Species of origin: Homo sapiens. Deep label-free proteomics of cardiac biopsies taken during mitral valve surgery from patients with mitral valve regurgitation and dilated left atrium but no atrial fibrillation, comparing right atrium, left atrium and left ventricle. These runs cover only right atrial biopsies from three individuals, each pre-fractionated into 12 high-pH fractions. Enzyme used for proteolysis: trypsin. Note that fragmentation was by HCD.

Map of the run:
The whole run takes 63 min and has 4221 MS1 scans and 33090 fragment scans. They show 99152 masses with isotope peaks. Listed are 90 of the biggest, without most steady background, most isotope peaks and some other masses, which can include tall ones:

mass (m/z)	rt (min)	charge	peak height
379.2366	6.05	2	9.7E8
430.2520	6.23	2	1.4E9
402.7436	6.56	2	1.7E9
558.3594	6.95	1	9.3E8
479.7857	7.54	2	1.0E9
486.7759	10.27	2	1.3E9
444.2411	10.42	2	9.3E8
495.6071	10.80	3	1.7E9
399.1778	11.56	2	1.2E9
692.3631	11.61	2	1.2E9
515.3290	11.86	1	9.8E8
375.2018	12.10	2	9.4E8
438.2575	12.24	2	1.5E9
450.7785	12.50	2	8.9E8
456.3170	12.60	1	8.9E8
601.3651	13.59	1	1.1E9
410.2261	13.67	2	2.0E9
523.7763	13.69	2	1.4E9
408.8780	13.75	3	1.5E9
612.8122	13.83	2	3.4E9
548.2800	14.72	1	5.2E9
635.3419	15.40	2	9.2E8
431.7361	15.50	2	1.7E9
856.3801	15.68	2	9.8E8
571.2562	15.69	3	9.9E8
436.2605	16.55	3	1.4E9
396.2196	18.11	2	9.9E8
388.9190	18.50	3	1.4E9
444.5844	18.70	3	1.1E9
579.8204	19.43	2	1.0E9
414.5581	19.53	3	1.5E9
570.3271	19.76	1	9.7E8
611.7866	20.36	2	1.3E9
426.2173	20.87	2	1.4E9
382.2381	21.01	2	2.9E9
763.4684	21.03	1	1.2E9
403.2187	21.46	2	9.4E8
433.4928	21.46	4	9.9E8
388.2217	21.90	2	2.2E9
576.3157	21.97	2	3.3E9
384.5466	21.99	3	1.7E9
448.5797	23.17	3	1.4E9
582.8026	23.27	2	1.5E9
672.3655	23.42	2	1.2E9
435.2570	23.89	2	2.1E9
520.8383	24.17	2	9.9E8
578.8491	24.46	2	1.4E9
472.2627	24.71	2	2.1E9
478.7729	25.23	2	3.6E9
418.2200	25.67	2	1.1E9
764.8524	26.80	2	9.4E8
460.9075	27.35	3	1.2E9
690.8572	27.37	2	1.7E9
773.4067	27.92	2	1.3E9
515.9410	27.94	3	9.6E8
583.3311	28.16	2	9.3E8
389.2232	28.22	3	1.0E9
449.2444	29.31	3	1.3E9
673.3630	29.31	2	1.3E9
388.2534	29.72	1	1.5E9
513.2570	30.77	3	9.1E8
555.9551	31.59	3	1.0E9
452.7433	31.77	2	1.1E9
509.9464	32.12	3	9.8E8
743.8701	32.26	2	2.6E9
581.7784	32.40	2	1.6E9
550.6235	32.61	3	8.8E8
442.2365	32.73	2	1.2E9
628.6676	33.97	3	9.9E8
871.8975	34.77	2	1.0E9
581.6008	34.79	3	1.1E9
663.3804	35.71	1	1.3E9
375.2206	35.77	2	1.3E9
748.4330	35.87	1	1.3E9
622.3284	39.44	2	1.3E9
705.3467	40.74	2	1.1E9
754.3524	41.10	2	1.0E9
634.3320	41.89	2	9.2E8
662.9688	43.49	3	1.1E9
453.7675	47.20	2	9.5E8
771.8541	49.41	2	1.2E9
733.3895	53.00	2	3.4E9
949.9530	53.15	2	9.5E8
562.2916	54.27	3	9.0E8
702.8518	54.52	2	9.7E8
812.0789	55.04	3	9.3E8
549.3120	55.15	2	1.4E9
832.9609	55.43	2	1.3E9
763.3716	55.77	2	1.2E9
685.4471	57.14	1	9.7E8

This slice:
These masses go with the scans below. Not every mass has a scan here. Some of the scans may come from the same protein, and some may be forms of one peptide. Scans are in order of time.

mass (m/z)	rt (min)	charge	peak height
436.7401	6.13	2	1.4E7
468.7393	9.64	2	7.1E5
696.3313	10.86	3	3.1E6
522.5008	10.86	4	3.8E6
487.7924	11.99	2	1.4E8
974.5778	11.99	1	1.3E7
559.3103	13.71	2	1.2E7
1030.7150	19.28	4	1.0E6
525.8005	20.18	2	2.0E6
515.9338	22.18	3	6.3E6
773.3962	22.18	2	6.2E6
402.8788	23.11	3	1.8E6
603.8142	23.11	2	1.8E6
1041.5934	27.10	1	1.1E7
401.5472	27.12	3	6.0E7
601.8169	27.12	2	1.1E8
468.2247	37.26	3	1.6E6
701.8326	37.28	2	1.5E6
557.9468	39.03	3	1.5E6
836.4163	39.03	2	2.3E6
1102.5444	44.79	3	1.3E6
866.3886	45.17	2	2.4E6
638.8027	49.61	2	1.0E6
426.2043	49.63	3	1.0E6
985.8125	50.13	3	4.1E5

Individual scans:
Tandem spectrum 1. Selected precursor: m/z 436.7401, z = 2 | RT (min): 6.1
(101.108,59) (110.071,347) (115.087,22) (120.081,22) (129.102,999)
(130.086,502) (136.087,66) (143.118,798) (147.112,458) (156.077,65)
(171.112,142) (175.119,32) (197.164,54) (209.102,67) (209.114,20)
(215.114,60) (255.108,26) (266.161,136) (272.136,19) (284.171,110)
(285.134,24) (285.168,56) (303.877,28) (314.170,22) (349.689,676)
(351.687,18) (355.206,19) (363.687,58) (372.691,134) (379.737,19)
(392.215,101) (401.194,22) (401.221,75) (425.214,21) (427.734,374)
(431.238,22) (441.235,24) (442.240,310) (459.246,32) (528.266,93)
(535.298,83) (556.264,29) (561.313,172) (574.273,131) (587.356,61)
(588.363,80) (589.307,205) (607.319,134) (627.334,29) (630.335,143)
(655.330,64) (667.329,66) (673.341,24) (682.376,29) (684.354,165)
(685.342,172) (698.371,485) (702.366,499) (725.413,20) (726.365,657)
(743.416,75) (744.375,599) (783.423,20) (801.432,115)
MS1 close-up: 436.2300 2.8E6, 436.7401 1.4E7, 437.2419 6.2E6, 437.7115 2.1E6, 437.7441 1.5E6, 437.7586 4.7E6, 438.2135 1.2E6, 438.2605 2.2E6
Possible identities:
  AVDRFHK (confidence 0.95)
Source protein: NEDD8-activating enzyme E1 regulatory subunit (NAE1, Q13564)
Peak assignments: y1+ = 147.112, y2+ = 284.171, y3+ = 431.238, y5+ = 702.366, y5++ = 351.687, y6+ = 801.432, y6++ = 401.221, b2+ = 171.112, b4+ = 442.240, b5+ = 589.307, b6+ = 726.365, b6++ = 363.687, y1-H2O+ = 129.102, y1-NH3+ = 130.086, y2-H2O+ = 266.161, y5-H2O+ = 684.354, y5-NH3+ = 685.342, y6-H2O+ = 783.423, y6-H2O++ = 392.215, b4-NH3+ = 425.214, a2+ = 143.118, a5+ = 561.313, a6+ = 698.371, precursor-H2O++ = 427.734, internal DR = 272.136, internal FH = 285.134, internal RFH = 441.235, internal DRFH = 556.264, imm. K = 101.108, imm. H = 110.071, imm. F = 120.081

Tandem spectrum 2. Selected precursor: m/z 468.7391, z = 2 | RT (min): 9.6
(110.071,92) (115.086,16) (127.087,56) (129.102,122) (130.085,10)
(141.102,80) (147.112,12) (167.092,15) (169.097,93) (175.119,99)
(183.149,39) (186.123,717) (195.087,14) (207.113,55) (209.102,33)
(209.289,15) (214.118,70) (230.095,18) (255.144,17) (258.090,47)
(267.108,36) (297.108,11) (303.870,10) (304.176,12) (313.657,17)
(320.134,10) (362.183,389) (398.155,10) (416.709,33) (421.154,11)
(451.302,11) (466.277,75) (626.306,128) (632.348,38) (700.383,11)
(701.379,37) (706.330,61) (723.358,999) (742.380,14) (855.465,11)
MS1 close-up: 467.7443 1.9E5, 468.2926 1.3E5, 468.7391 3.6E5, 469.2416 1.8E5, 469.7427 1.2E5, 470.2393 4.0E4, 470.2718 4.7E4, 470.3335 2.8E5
Possible identities:
  NVPC[Carbamidomethyl]YKR (confidence 0.90)
Source protein: Ubiquitin-like-conjugating enzyme ATG3 (ATG3, Q9NT62)
Peak assignments: y1+ = 175.119, y3+ = 466.277, y4+ = 626.306, y4++ = 313.657, y5+ = 723.358, y5++ = 362.183, b2+ = 214.118, y5-NH3+ = 706.330, a2+ = 186.123, internal PC[Carbamidomethyl]-CO = 230.095, internal PC[Carbamidomethyl] = 258.090, internal PC[Carbamidomethyl]Y = 421.154

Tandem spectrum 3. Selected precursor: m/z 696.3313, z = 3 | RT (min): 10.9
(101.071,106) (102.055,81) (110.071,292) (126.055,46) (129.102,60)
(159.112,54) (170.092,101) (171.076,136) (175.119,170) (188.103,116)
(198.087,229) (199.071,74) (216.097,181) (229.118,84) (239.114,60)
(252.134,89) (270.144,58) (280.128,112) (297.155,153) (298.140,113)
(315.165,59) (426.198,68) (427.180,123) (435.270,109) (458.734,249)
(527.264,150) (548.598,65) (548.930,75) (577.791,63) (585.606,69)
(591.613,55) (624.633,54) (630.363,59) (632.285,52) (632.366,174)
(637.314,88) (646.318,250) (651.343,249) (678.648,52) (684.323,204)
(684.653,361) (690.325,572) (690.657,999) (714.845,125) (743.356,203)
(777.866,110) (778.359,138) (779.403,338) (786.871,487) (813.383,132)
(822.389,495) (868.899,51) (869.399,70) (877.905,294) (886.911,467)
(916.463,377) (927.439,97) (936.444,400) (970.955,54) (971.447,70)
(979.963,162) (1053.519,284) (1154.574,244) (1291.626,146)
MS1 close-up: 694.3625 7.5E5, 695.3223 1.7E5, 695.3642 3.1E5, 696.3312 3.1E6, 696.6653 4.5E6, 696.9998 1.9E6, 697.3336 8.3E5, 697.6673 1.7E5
Possible identities:
  QSVEASGHHTHHQSEFLR (confidence 0.99)
Source protein: Isoform 3 of DDB1- and CUL4-associated factor 6 (DCAF6, Q58WW2-3) (or a close relative)
Peak assignments: y1+ = 175.119, y3+ = 435.270, y5+ = 651.343, y6+ = 779.403, y7+ = 916.463, y7++ = 458.734, y8+ = 1053.519, y8++ = 527.264, y9+ = 1154.574, y9++ = 577.791, y10+ = 1291.626, y10++ = 646.318, y11++ = 714.845, y12++ = 743.356, y13++ = 786.871, y14++ = 822.389, y15++ = 886.911, y15+++ = 591.613, y16++ = 936.444, y16+++ = 624.633, y17++ = 979.963, b2+ = 216.097, b3+ = 315.165, y10-H2O++ = 637.314, y13-H2O++ = 777.866, y14-H2O++ = 813.383, y15-H2O++ = 877.905, y16-H2O++ = 927.439, y17-H2O++ = 970.955, y17-NH3++ = 971.447, b2-H2O+ = 198.087, b2-NH3+ = 199.071, b3-H2O+ = 297.155, b3-NH3+ = 298.140, b4-H2O+ = 426.198, b4-NH3+ = 427.180, a1+ = 101.071, a2+ = 188.103, precursor-H2O+++ = 690.325, precursor-NH3+++ = 690.657, internal VE = 229.118, internal HT = 239.114, imm. E = 102.055, imm. H = 110.071

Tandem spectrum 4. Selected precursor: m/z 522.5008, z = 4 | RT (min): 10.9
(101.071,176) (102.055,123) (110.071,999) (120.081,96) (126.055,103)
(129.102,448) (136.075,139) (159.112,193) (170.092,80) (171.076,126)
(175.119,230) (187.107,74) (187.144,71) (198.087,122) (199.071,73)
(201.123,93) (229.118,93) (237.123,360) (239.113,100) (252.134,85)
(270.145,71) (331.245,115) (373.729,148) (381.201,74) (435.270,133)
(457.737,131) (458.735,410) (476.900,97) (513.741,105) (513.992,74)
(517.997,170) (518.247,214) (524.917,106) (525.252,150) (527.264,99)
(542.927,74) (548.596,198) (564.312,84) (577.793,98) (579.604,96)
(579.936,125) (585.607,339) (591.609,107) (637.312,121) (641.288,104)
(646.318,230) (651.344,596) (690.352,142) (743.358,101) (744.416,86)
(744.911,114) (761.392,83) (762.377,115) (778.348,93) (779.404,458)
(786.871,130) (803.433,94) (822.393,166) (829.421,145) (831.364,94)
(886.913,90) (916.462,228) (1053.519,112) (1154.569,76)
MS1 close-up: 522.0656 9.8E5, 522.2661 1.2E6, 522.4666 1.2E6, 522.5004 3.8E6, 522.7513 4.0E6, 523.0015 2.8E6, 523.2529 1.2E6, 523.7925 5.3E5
Same neutral mass as scan 3, in a different charge state and at about the same time. Shared peaks include scan 3's y9+, y9++, y10++, y12++, y13++, y14++, y15++ and y15+++.
Possible identities:
  QSVEASGHHTHHQSEFLR (confidence 0.99)
Source protein: Isoform 3 of DDB1- and CUL4-associated factor 6 (DCAF6, Q58WW2-3) (or a close relative)
Peak assignments: y1+ = 175.119, y3+ = 435.270, y4+ = 564.312, y5+ = 651.344, y6+ = 779.404, y7+ = 916.462, y7++ = 458.735, y8+ = 1053.519, y8++ = 527.264, y9+ = 1154.569, y9++ = 577.793, y10++ = 646.318, y11+++ = 476.900, y12++ = 743.358, y13++ = 786.871, y13+++ = 524.917, y14++ = 822.393, y14+++ = 548.596, y15++ = 886.913, y15+++ = 591.609, y6-H2O+ = 761.392, y6-NH3+ = 762.377, y6-H2O++ = 381.201, y10-H2O++ = 637.312, b2-H2O+ = 198.087, b2-NH3+ = 199.071, b7-H2O+ = 641.288, b8-H2O+ = 778.348, a1+ = 101.071, precursor-H2O++++ = 517.997, precursor-NH3++++ = 518.247, internal SV-CO = 159.112, internal SV = 187.107, internal VE-CO = 201.123, internal VE = 229.118, internal HT = 239.113, imm. E = 102.055, imm. H = 110.071, imm. F = 120.081, y13+++ 13C = 525.252

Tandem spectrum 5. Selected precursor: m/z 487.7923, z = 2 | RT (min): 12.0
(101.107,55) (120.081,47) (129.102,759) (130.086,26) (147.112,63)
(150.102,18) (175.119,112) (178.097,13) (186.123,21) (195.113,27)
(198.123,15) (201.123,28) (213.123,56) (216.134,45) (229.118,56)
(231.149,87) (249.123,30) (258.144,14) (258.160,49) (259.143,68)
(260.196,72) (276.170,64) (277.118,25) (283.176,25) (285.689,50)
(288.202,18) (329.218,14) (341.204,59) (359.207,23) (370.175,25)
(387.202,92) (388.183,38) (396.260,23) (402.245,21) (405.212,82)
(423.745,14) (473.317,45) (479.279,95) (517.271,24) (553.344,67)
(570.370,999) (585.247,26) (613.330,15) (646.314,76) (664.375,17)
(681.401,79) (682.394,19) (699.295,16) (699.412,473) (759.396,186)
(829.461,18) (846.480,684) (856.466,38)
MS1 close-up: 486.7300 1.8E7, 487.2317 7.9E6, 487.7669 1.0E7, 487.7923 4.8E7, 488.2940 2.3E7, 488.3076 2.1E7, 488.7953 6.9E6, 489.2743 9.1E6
Possible identities:
  KFEPGKLR (confidence 0.99)
Source protein: Calponin-1 (CNN1, P51911)
Peak assignments: y1+ = 175.119, y2+ = 288.202, y4+ = 473.317, y5+ = 570.370, y5++ = 285.689, y6+ = 699.412, y7+ = 846.480, y7++ = 423.745, b2+ = 276.170, b3+ = 405.212, y5-NH3+ = 553.344, y6-H2O+ = 681.401, y6-H2O++ = 341.204, y7-NH3+ = 829.461, b2-H2O+ = 258.160, b2-NH3+ = 259.143, b3-H2O+ = 387.202, b3-NH3+ = 388.183, a1+ = 101.107, precursor-NH3++ = 479.279, internal GK = 186.123, internal FE-CO = 249.123, internal FE = 277.118, internal PGK = 283.176, internal PGKL = 396.260, imm. F = 120.081

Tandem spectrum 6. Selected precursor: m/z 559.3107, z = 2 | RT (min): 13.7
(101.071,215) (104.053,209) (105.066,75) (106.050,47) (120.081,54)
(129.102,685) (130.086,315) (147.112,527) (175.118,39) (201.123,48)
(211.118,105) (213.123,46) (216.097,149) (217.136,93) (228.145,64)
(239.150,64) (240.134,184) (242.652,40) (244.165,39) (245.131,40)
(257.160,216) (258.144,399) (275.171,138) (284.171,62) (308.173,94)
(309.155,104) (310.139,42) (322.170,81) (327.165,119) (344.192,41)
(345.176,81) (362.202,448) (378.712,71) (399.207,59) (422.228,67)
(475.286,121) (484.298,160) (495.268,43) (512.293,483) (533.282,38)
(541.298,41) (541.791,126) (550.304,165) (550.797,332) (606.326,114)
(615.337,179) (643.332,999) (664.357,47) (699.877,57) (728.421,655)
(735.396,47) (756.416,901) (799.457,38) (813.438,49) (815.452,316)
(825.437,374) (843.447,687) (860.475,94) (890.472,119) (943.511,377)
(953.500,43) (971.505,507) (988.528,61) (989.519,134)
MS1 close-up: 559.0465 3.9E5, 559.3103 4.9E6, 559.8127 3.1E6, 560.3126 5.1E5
Possible identities:
  ARGNIMLSQK (confidence 0.99)
Source protein: Peroxisomal multifunctional enzyme type 2 (HSD17B4, P51659)
Peak assignments: y1+ = 147.112, y2+ = 275.171, y3+ = 362.202, y4+ = 475.286, y5+ = 606.326, y8+ = 890.472, b2+ = 228.145, b4+ = 399.207, b5+ = 512.293, b6+ = 643.332, b6++ = 322.170, b7+ = 756.416, b7++ = 378.712, b8+ = 843.447, b8++ = 422.228, b9+ = 971.505, y1-H2O+ = 129.102, y1-NH3+ = 130.086, y2-H2O+ = 257.160, y2-NH3+ = 258.144, y3-H2O+ = 344.192, y3-NH3+ = 345.176, b2-NH3+ = 211.118, b5-NH3+ = 495.268, b8-H2O+ = 825.437, b9-H2O+ = 953.500, a5+ = 484.298, a6+ = 615.337, a7+ = 728.421, a8+ = 815.452, a9+ = 943.511, precursor-H2O++ = 550.304, precursor-NH3++ = 550.797, internal LS = 201.123, internal SQ = 216.097, internal IM-CO = 217.136, internal IM = 245.131, imm. Q = 101.071, imm. M = 104.053

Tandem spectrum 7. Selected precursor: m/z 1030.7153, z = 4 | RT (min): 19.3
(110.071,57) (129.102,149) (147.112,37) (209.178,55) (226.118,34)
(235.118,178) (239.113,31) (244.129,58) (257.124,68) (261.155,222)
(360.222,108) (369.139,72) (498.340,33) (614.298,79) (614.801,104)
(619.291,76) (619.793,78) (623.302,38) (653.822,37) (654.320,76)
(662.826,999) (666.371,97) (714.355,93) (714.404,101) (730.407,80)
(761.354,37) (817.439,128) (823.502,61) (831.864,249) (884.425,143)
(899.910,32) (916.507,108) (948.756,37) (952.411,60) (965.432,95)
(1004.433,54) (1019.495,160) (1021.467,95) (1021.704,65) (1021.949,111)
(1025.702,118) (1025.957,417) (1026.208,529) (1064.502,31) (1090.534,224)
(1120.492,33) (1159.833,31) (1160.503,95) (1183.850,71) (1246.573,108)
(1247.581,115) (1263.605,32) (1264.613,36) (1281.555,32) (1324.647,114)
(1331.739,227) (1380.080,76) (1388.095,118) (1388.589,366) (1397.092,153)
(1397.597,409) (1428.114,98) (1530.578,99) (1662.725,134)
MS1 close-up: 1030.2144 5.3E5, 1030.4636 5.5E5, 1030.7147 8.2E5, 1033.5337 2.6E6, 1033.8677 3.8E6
Possible identities:
  QQELAAHTQQQPSTSDQSSHEGSSQDPHASDSPSSVVNK picked at isotope +3 (confidence 0.85)
  other (confidence 0.15)
Source protein: Isoform 3 of DDB1- and CUL4-associated factor 6 (DCAF6, Q58WW2-3) (or a close relative)
Peak assignments: y1+ = 147.112, y2+ = 261.155, y3+ = 360.222, y7+ = 730.407, y8+ = 817.439, y10+ = 1019.495, y11+ = 1090.534, y12++ = 614.298, y13+ = 1324.647, y13++ = 662.826, y18++ = 899.910, b2+ = 257.124, b11+ = 1263.605, b26++ = 1397.092, y1-H2O+ = 129.102, y2-NH3+ = 244.129, y13-H2O++ = 653.822, b2-H2O+ = 239.113, b3-NH3+ = 369.139, b7-NH3+ = 761.354, b11-NH3+ = 1246.573, b11-H2O++ = 623.302, b26-H2O++ = 1388.095, b26-NH3++ = 1388.589, precursor-NH3++++ = 1025.702, internal QP = 226.118, internal PH = 235.118, imm. H = 110.071, y12++ 13C = 614.801, y13-H2O++ 13C = 654.320, precursor-NH3++++ 13C = 1025.957, precursor-NH3++++ 13C2 = 1026.208, b11-NH3+ 13C = 1247.581, b11+ 13C = 1264.613, b26++ 13C = 1397.597

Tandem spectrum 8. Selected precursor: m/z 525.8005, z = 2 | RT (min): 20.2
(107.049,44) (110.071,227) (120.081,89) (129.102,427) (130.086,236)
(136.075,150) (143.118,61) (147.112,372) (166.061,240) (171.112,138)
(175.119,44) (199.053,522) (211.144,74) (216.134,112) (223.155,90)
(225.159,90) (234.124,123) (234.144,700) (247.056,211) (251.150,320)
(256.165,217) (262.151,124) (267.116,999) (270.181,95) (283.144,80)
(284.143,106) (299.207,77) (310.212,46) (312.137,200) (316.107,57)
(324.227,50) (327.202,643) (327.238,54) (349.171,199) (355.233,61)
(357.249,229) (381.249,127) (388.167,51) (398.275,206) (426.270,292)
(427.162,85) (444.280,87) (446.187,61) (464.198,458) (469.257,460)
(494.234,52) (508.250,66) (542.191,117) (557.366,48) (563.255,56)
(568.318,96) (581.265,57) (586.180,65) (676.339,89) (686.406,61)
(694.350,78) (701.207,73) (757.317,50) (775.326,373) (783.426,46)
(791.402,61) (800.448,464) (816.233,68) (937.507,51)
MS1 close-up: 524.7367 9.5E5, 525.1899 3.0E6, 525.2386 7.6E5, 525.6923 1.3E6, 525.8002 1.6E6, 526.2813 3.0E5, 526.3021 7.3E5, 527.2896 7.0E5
Possible identities:
  IHNELSPLK (confidence 0.99)
Source protein: Phosphatidylinositol 4-kinase alpha (PI4KA, P42356)
Peak assignments: y1+ = 147.112, y3+ = 357.249, y4+ = 444.280, y5+ = 557.366, y6+ = 686.406, y7+ = 800.448, y8+ = 937.507, y8++ = 469.257, b2+ = 251.150, b4+ = 494.234, b6+ = 694.350, b7+ = 791.402, y1-H2O+ = 129.102, y1-NH3+ = 130.086, y4-H2O+ = 426.270, y5-H2O++ = 270.181, y7-NH3+ = 783.426, b6-H2O+ = 676.339, a2+ = 223.155, imm. H = 110.071

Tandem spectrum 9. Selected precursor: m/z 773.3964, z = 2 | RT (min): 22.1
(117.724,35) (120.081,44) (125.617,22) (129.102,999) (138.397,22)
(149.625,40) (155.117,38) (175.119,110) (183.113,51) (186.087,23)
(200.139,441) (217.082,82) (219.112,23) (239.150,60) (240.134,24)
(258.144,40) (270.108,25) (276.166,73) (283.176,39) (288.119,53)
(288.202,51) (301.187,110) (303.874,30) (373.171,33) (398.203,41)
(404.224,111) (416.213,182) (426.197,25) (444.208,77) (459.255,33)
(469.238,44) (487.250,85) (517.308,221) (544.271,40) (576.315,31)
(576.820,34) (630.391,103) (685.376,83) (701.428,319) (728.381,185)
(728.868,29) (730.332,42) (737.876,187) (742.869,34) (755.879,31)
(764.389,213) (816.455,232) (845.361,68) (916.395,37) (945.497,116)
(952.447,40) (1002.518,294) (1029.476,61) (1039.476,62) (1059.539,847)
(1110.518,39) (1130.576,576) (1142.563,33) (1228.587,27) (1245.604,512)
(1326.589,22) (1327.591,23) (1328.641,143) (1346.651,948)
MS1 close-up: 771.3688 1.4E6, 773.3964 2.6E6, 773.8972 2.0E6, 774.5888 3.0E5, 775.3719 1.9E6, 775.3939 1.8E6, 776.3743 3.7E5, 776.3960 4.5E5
Possible identities:
  AKTDAGGEDAILQTR (confidence 0.99)
Source protein: Ubiquitin-like-conjugating enzyme ATG3 (ATG3, Q9NT62)
Peak assignments: y1+ = 175.119, y2+ = 276.166, y3+ = 404.224, y4+ = 517.308, y5+ = 630.391, y6+ = 701.428, y7+ = 816.455, y8+ = 945.497, y9+ = 1002.518, y10+ = 1059.539, y11+ = 1130.576, y12+ = 1245.604, y13+ = 1346.651, y14++ = 737.876, b2+ = 200.139, b3+ = 301.187, b4+ = 416.213, b5+ = 487.250, b6+ = 544.271, b8+ = 730.332, b9+ = 845.361, b10+ = 916.395, b11+ = 1029.476, b12+ = 1142.563, y12-NH3+ = 1228.587, y13-H2O+ = 1328.641, y14-H2O++ = 728.868, b2-NH3+ = 183.113, b3-H2O+ = 283.176, b4-H2O+ = 398.203, b5-H2O+ = 469.238, a5+ = 459.255, precursor-H2O++ = 764.389, internal AGG = 186.087, internal TD = 217.082, internal TDA-H2O = 270.108, internal TDA = 288.119

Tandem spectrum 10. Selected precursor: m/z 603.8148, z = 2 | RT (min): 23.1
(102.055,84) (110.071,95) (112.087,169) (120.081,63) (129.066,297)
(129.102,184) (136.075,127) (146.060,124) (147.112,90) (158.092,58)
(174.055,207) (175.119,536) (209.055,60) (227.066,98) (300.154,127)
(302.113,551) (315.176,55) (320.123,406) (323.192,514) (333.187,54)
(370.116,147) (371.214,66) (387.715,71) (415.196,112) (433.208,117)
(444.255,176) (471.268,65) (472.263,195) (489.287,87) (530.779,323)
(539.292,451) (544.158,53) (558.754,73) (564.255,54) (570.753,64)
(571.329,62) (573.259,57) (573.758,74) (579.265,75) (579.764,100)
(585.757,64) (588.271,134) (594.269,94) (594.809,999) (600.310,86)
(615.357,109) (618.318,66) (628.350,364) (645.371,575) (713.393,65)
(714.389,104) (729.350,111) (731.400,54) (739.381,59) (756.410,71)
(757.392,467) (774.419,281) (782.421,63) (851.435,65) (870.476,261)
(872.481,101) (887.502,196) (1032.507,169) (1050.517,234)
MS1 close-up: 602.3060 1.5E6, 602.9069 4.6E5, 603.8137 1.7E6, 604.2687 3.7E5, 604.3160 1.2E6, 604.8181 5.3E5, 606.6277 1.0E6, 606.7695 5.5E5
Possible identities:
  EW[Trp->Kynurenin]IEGVTGRR (confidence 0.90)
Source protein: Calponin-1 (CNN1, P51911)
Peak assignments: y1+ = 175.119, y4+ = 489.287, y6+ = 645.371, y6++ = 323.192, y7+ = 774.419, y7++ = 387.715, y8+ = 887.502, y8++ = 444.255, y9++ = 539.292, b2+ = 320.123, b3+ = 433.208, b9+ = 1032.507, y1-NH3+ = 158.092, y3-NH3+ = 371.214, y4-NH3+ = 472.263, y5-NH3+ = 571.329, y6-NH3+ = 628.350, y7-H2O+ = 756.410, y7-NH3+ = 757.392, y8-NH3+ = 870.476, y9-NH3++ = 530.779, b2-H2O+ = 302.113, b3-H2O+ = 415.196, a1+ = 102.055, precursor-H2O++ = 594.809, internal IEG = 300.154, internal TGR = 315.176, imm. R-NH3 = 112.087

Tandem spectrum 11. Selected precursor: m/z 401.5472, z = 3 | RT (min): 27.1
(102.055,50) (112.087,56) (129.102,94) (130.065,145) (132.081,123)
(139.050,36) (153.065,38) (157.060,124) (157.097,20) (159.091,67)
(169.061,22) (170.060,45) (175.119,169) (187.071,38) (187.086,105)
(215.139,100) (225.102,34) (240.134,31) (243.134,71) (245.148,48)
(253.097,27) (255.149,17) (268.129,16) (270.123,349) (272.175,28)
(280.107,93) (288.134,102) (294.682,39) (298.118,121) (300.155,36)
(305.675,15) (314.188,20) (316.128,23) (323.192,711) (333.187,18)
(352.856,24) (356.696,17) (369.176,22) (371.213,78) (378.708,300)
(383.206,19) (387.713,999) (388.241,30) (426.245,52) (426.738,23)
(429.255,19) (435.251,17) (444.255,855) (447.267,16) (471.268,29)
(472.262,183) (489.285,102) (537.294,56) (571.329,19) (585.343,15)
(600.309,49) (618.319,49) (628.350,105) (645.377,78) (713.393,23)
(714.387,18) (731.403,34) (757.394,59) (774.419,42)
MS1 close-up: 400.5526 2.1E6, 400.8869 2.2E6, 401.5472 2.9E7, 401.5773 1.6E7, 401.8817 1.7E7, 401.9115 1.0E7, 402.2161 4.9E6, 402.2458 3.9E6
Against scan 10, this peptide measures about 4.00 Da lighter. Recurring here: scan 10's y1+, y4+, y6+, y6++, y7+, y7++ and y8++. Shifted by that mass, divided by the ion's charge: that scan's b2+ to 316.128, y9++ to 537.294.
Possible identities:
  EWIEGVTGRR (confidence 0.99)
Source protein: Calponin-1 (CNN1, P51911)
Peak assignments: y1+ = 175.119, y3+ = 388.241, y4+ = 489.285, y4++ = 245.148, y5++ = 294.682, y6+ = 645.377, y6++ = 323.192, y7+ = 774.419, y7++ = 387.713, y8++ = 444.255, y9++ = 537.294, b2+ = 316.128, y3-NH3+ = 371.213, y4-NH3+ = 472.262, y5-NH3+ = 571.329, y6-NH3+ = 628.350, y7-NH3+ = 757.394, y7-H2O++ = 378.708, y8-H2O++ = 435.251, b2-H2O+ = 298.118, a1+ = 102.055, a2+ = 288.134, internal GV-CO = 129.102, internal GV = 157.097, internal EG-H2O = 169.061, internal EG = 187.071, internal IE-CO = 215.139, internal IE = 243.134, internal IEG = 300.155, imm. R-NH3 = 112.087, imm. W = 159.091

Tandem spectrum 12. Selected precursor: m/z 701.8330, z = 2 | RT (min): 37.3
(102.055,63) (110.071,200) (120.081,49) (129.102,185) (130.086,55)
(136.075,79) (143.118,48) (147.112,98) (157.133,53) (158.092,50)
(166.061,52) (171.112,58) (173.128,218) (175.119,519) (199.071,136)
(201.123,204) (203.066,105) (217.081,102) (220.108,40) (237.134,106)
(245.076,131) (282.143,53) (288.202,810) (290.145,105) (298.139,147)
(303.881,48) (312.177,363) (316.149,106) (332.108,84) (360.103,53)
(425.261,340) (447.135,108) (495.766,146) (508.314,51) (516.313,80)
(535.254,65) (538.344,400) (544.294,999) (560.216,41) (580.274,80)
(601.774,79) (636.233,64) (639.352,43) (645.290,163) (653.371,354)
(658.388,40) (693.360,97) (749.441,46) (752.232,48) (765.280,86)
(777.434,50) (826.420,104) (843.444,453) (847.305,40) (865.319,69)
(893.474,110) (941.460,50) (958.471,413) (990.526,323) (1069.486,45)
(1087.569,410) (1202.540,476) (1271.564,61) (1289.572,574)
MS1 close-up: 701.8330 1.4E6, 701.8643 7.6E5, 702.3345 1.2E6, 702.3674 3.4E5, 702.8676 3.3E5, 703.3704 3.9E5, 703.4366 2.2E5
Possible identities:
  ISDEDW[Trp->Kynurenin]DIIHR (confidence 0.90)
Source protein: Peroxisomal multifunctional enzyme type 2 (HSD17B4, P51659)
Peak assignments: y1+ = 175.119, y2+ = 312.177, y3+ = 425.261, y4+ = 538.344, y5+ = 653.371, y6+ = 843.444, y7+ = 958.471, y9+ = 1202.540, y9++ = 601.774, y10+ = 1289.572, y10++ = 645.290, b2+ = 201.123, b3+ = 316.149, b5+ = 560.216, b7+ = 865.319, y1-NH3+ = 158.092, y6-NH3+ = 826.420, y8-H2O++ = 535.254, y10-H2O+ = 1271.564, b3-H2O+ = 298.139, b7-H2O+ = 847.305, a2+ = 173.128, internal SD = 203.066, internal DE-CO = 217.081, internal DE = 245.076, internal SDE = 332.108, internal DED = 360.103, internal SDED = 447.135, imm. E = 102.055, imm. H = 110.071

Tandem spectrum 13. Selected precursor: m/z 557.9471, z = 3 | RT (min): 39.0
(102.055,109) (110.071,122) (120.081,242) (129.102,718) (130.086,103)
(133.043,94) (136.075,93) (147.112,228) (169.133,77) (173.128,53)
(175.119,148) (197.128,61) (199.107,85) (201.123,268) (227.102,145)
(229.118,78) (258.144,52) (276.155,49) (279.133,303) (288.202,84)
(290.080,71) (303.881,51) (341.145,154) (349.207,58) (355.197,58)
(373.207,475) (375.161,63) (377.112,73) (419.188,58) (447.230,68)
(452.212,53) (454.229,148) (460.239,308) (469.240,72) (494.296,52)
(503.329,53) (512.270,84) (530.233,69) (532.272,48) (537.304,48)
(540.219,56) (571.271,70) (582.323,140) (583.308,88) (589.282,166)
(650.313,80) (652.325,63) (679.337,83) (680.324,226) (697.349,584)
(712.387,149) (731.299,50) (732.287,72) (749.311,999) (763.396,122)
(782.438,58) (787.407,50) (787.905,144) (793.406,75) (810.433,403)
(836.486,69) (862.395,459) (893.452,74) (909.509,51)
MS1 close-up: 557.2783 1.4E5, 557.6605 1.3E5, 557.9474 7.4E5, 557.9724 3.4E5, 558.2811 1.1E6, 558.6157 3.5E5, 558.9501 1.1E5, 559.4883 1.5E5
Possible identities:
  DLKPENILC[Carbamidomethyl]ESPEK (confidence 0.99)
Source protein: MAP kinase-interacting serine/threonine-protein kinase 1 (MKNK1, Q9BUB5)
Peak assignments: y1+ = 147.112, y2+ = 276.155, y3+ = 373.207, y4+ = 460.239, y5+ = 589.282, y6+ = 749.311, y6++ = 375.161, y7+ = 862.395, b2+ = 229.118, b5+ = 583.308, b6+ = 697.349, b7+ = 810.433, b11++ = 650.313, y1-H2O+ = 129.102, y1-NH3+ = 130.086, y2-H2O+ = 258.144, y3-H2O+ = 355.197, y5-H2O+ = 571.271, y6-H2O+ = 731.299, y6-NH3+ = 732.287, b6-H2O+ = 679.337, b6-NH3+ = 680.324, b7-NH3+ = 793.406, a2+ = 201.123, a7+ = 782.438, internal PE-CO = 199.107, internal PE = 227.102, internal C[Carbamidomethyl]E = 290.080, internal PEN = 341.145, internal C[Carbamidomethyl]ES = 377.112, internal PENI = 454.229, internal KPEN = 469.240, imm. E = 102.055, imm. C(cam) = 133.043

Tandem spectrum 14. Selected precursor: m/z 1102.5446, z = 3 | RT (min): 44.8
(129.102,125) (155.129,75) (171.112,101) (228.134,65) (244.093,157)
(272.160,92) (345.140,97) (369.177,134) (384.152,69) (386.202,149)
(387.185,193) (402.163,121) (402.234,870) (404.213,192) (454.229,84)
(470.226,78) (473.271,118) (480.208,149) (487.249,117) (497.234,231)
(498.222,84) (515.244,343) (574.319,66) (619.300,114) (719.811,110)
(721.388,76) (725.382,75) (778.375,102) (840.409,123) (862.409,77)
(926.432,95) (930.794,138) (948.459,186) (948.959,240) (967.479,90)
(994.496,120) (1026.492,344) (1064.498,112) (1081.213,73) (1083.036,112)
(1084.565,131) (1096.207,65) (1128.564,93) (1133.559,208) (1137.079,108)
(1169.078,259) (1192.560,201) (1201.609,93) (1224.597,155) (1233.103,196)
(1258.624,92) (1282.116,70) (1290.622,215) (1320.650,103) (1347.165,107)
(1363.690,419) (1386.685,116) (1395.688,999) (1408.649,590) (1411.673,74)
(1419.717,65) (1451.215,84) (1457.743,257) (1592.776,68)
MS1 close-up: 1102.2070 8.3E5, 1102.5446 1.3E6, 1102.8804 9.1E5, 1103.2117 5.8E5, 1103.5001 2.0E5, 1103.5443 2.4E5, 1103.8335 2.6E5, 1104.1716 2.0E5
Possible identities:
  LGTDQPLDQATISLQMGTNKGASQAGM[Oxidation]TAPGTK picked at isotope +1 (confidence 0.99)
Source protein: Calponin-1 (CNN1, P51911)
Peak assignments: y4+ = 402.234, y5+ = 473.271, y6+ = 574.319, y8+ = 778.375, y11+ = 1064.498, y13+ = 1192.560, y14+ = 1320.650, y17+ = 1592.776, y18++ = 862.409, y19++ = 926.432, y21++ = 1026.492, y22++ = 1083.036, y23++ = 1133.559, y24++ = 1169.078, y25++ = 1233.103, y26++ = 1290.622, y27++ = 1347.165, y28++ = 1395.688, b2+ = 171.112, b3+ = 272.160, b4+ = 387.185, b5+ = 515.244, b7+ = 725.382, b8+ = 840.409, y1-H2O+ = 129.102, y5-H2O++ = 228.134, y13-CH4SO+ = 1128.564, y21-CH4SO++ = 994.496, y24-CH4SO++ = 1137.079, y25-NH3++ = 1224.597, y26-CH4SO++ = 1258.624, y26-NH3++ = 1282.116, y28-CH4SO++ = 1363.690, y28-H2O++ = 1386.685, y29-NH3++ = 1451.215, b4-H2O+ = 369.177, b5-H2O+ = 497.234, b5-NH3+ = 498.222, a5+ = 487.249, precursor-H2O+++ = 1096.207, internal DQ = 244.093, internal TDQ = 345.140, internal GTDQ = 402.163, internal DQPL = 454.229

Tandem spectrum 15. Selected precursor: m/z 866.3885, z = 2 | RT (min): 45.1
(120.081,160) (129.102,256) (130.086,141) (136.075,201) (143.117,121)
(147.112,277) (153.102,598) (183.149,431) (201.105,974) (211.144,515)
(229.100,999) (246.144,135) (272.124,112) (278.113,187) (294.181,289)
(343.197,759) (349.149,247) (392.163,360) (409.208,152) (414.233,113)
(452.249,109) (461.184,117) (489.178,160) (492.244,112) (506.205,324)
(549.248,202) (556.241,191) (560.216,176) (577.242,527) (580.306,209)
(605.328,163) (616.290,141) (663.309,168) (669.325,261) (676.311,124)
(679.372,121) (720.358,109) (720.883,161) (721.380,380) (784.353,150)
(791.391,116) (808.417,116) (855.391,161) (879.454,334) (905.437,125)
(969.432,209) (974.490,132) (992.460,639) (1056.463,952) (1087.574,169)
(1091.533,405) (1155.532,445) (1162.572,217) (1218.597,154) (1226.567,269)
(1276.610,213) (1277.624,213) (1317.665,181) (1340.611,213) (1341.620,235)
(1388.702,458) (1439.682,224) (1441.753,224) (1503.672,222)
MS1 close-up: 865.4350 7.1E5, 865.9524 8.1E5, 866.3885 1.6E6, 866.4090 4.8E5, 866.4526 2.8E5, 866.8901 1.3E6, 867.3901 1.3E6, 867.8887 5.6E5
Possible identities:
  PMYNAVSNADLM[Oxidation]DFK (confidence 0.99)
Source protein: Natriuretic peptides A (NPPA, P01160)
Peak assignments: y1+ = 147.112, y2+ = 294.181, y3+ = 409.208, y4+ = 556.241, y5+ = 669.325, y6+ = 784.353, y7+ = 855.391, y8+ = 969.432, y9+ = 1056.463, y10+ = 1155.532, y11+ = 1226.567, y12+ = 1340.611, y13+ = 1503.672, b2+ = 229.100, b3+ = 392.163, b4+ = 506.205, b5+ = 577.242, b6+ = 676.311, y1-H2O+ = 129.102, y1-NH3+ = 130.086, y4-CH4SO+ = 492.244, y5-CH4SO+ = 605.328, y6-CH4SO+ = 720.358, y7-CH4SO+ = 791.391, y8-CH4SO+ = 905.437, y9-CH4SO+ = 992.460, y10-CH4SO+ = 1091.533, y11-CH4SO+ = 1162.572, y12-CH4SO+ = 1276.610, y13-CH4SO+ = 1439.682, b4-NH3+ = 489.178, b5-NH3+ = 560.216, a2+ = 201.105, a5+ = 549.248, internal YN = 278.113, internal YNA = 349.149, imm. F = 120.081, imm. Y = 136.075, y12-CH4SO+ 13C = 1277.624, y12+ 13C = 1341.620

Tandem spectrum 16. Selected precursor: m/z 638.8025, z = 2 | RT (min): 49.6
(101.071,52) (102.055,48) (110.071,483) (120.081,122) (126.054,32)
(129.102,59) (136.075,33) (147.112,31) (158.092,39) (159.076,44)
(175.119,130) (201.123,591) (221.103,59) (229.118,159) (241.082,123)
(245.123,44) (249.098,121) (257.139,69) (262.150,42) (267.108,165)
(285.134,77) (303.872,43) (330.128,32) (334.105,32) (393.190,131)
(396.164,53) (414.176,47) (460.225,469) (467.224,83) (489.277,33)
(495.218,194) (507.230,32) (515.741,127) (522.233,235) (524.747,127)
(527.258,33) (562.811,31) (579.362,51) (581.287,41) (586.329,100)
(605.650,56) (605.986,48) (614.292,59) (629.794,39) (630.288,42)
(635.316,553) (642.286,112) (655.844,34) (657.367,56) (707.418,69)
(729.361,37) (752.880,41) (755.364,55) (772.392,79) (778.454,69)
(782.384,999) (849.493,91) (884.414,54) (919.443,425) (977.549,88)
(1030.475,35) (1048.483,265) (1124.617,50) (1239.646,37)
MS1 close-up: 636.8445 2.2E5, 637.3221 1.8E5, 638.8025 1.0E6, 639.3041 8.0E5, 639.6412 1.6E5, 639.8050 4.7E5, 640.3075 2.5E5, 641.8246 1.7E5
Possible identities:
  DIEHFLEMSR (confidence 0.99)
Source protein: Striatin-interacting protein 2 (STRIP2, Q9ULQ0)
Peak assignments: y1+ = 175.119, y2+ = 262.150, y3+ = 393.190, y4+ = 522.233, y5+ = 635.316, y6+ = 782.384, y7+ = 919.443, y7++ = 460.225, y8+ = 1048.483, y8++ = 524.747, y9++ = 581.287, b2+ = 229.118, b4+ = 495.218, b5+ = 642.286, b6+ = 755.364, b7+ = 884.414, y1-NH3+ = 158.092, y2-NH3+ = 245.123, y8-H2O+ = 1030.475, y8-H2O++ = 515.741, a2+ = 201.123, a4+ = 467.224, a5+ = 614.292, precursor-H2O++ = 629.794, precursor-NH3++ = 630.288, internal EH-H2O = 249.098, internal HF-CO = 257.139, internal EH = 267.108, internal HF = 285.134, internal EHF-H2O = 396.164, internal EHF = 414.176, internal IEHF = 527.258, imm. E = 102.055, imm. H = 110.071, imm. F = 120.081
Probable second peptide in the scan: SSPVVIDASTAIDAPSNLR (3+, m/z 638.34): y4+ = 489.277, y5+ = 586.329, y6+ = 657.367, y7+ = 772.392

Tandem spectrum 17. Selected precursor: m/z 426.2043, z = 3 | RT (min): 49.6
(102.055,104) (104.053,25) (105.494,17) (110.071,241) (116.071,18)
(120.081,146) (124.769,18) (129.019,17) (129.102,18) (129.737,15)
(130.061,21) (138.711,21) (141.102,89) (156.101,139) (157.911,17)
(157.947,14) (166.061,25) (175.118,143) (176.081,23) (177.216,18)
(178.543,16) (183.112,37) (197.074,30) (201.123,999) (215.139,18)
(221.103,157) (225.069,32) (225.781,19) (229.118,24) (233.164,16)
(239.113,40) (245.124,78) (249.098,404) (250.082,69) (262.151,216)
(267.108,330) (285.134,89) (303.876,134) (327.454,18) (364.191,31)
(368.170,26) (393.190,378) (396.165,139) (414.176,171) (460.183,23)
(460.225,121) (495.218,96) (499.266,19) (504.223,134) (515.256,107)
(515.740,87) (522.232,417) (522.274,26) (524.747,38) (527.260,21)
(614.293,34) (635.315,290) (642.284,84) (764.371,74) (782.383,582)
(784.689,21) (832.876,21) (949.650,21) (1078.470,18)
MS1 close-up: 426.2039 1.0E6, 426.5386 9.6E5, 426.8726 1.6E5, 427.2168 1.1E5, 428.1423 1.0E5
The same neutral mass as scan 16, at another charge and at about the same time. The peaks in common include that scan's y1+, y2+, y3+, y4+, y5+, y6+, y7++ and y8++.
Possible identities:
  DIEHFLEMSR (confidence 0.99)
Source protein: Striatin-interacting protein 2 (STRIP2, Q9ULQ0)
Peak assignments: y1+ = 175.118, y2+ = 262.151, y3+ = 393.190, y4+ = 522.232, y5+ = 635.315, y6+ = 782.383, y7++ = 460.225, y8++ = 524.747, b2+ = 229.118, b4+ = 495.218, b5+ = 642.284, y2-NH3+ = 245.124, y4-H2O+ = 504.223, y6-H2O+ = 764.371, y8-H2O++ = 515.740, a2+ = 201.123, a5+ = 614.293, internal EH-CO = 239.113, internal EH-H2O = 249.098, internal EH = 267.108, internal HF = 285.134, internal EHF-H2O = 396.165, internal EHF = 414.176, internal IEHF = 527.260, imm. E = 102.055, imm. M = 104.053, imm. H = 110.071, imm. F = 120.081

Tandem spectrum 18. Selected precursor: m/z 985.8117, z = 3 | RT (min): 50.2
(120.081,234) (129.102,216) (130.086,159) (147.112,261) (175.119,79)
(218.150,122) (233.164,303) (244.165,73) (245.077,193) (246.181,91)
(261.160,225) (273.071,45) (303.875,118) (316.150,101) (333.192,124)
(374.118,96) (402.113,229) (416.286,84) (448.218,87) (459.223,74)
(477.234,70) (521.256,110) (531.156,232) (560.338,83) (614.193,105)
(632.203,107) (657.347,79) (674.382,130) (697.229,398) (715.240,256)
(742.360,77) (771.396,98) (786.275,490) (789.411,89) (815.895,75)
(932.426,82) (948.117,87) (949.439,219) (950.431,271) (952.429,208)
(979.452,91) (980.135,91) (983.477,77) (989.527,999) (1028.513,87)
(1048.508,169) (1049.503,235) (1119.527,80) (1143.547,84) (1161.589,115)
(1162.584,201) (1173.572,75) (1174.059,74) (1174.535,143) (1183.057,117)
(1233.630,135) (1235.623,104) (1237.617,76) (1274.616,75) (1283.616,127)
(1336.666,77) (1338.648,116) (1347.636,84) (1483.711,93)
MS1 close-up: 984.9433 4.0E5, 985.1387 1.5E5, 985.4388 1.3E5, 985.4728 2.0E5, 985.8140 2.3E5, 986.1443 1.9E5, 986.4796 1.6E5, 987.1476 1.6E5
Possible identities:
  LFESIQEGKYEFPDKDWAHISSEAK picked at isotope +1 (confidence 0.90)
Source protein: MAP kinase-interacting serine/threonine-protein kinase 1 (MKNK1, Q9BUB5)
Peak assignments: y1+ = 147.112, y2+ = 218.150, y5+ = 521.256, y7+ = 771.396, y9+ = 1028.513, y10+ = 1143.547, y13+ = 1483.711, y13++ = 742.360, y14++ = 815.895, y20++ = 1183.057, y23++ = 1347.636, b2+ = 261.160, b4+ = 477.234, y1-H2O+ = 129.102, y1-NH3+ = 130.086, y20-H2O++ = 1174.059, y20-NH3++ = 1174.535, b4-H2O+ = 459.223, a2+ = 233.164, imm. F = 120.081

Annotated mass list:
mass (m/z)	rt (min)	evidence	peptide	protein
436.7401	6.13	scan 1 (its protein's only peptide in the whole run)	AVDRFHK	NAE1 (rests on one peptide)
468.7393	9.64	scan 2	NVPC[Carbamidomethyl]YKR	ATG3
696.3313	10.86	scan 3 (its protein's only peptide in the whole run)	QSVEASGHHTHHQSEFLR	DCAF6 (or a close relative) (rests on one peptide)
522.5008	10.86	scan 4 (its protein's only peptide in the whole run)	QSVEASGHHTHHQSEFLR	DCAF6 (or a close relative) (rests on one peptide)
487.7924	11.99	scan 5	KFEPGKLR	CNN1
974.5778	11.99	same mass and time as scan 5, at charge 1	KFEPGKLR	CNN1
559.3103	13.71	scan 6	ARGNIMLSQK	HSD17B4
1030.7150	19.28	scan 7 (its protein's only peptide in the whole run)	QQELAAHTQQQPSTSDQSSHEGSSQDPHASDSPSSVVNK picked at isotope +3	DCAF6 (or a close relative) (rests on one peptide)
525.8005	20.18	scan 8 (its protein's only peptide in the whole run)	IHNELSPLK	PI4KA (rests on one peptide)
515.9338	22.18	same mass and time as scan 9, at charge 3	AKTDAGGEDAILQTR	ATG3
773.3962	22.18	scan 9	AKTDAGGEDAILQTR	ATG3
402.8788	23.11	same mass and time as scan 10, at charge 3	EW[Trp->Kynurenin]IEGVTGRR	CNN1
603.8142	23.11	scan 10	EW[Trp->Kynurenin]IEGVTGRR	CNN1
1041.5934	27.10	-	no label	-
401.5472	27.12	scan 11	EWIEGVTGRR	CNN1
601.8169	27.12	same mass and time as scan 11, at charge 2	EWIEGVTGRR	CNN1
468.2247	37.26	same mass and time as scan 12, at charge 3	ISDEDW[Trp->Kynurenin]DIIHR	HSD17B4
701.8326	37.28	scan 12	ISDEDW[Trp->Kynurenin]DIIHR	HSD17B4
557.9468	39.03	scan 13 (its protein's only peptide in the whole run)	DLKPENILC[Carbamidomethyl]ESPEK	MKNK1 (rests on one peptide)
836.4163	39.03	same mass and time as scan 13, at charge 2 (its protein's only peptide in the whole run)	DLKPENILC[Carbamidomethyl]ESPEK	MKNK1 (rests on one peptide)
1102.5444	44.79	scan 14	LGTDQPLDQATISLQMGTNKGASQAGM[Oxidation]TAPGTK picked at isotope +1	CNN1
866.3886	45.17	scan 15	PMYNAVSNADLM[Oxidation]DFK	NPPA
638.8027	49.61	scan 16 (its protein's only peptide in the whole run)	DIEHFLEMSR	STRIP2 (rests on one peptide)
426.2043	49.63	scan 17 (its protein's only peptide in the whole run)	DIEHFLEMSR	STRIP2 (rests on one peptide)
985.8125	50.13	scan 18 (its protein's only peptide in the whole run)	LFESIQEGKYEFPDKDWAHISSEAK picked at isotope +1	MKNK1 (rests on one peptide)

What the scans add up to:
- Scans 2 and 9: 2 peptides of Ubiquitin-like-conjugating enzyme ATG3 (ATG3, Q9NT62). These scans cover residues 78-84 and 184-198 of its 314 residues.
- Scans 3, 4 and 7: 2 peptides of Isoform 3 of DDB1- and CUL4-associated factor 6 (DCAF6, Q58WW2-3). These scans cover residues 446-463 and 487-525 of its 951 residues. Each could also come from a close relative.
- Scans 5, 10, 11 and 14: 3 peptides of Calponin-1 (CNN1, P51911). These scans cover residues 36-45, 151-158 and 193-225 of its 297 residues.
- Scans 6 and 12: 2 peptides of Peroxisomal multifunctional enzyme type 2 (HSD17B4, P51659). These scans cover residues 111-121 and 716-725 of its 736 residues.
- Scans 13 and 18: 2 peptides of MAP kinase-interacting serine/threonine-protein kinase 1 (MKNK1, Q9BUB5). These scans cover residues 211-224 and 324-348 of its 465 residues.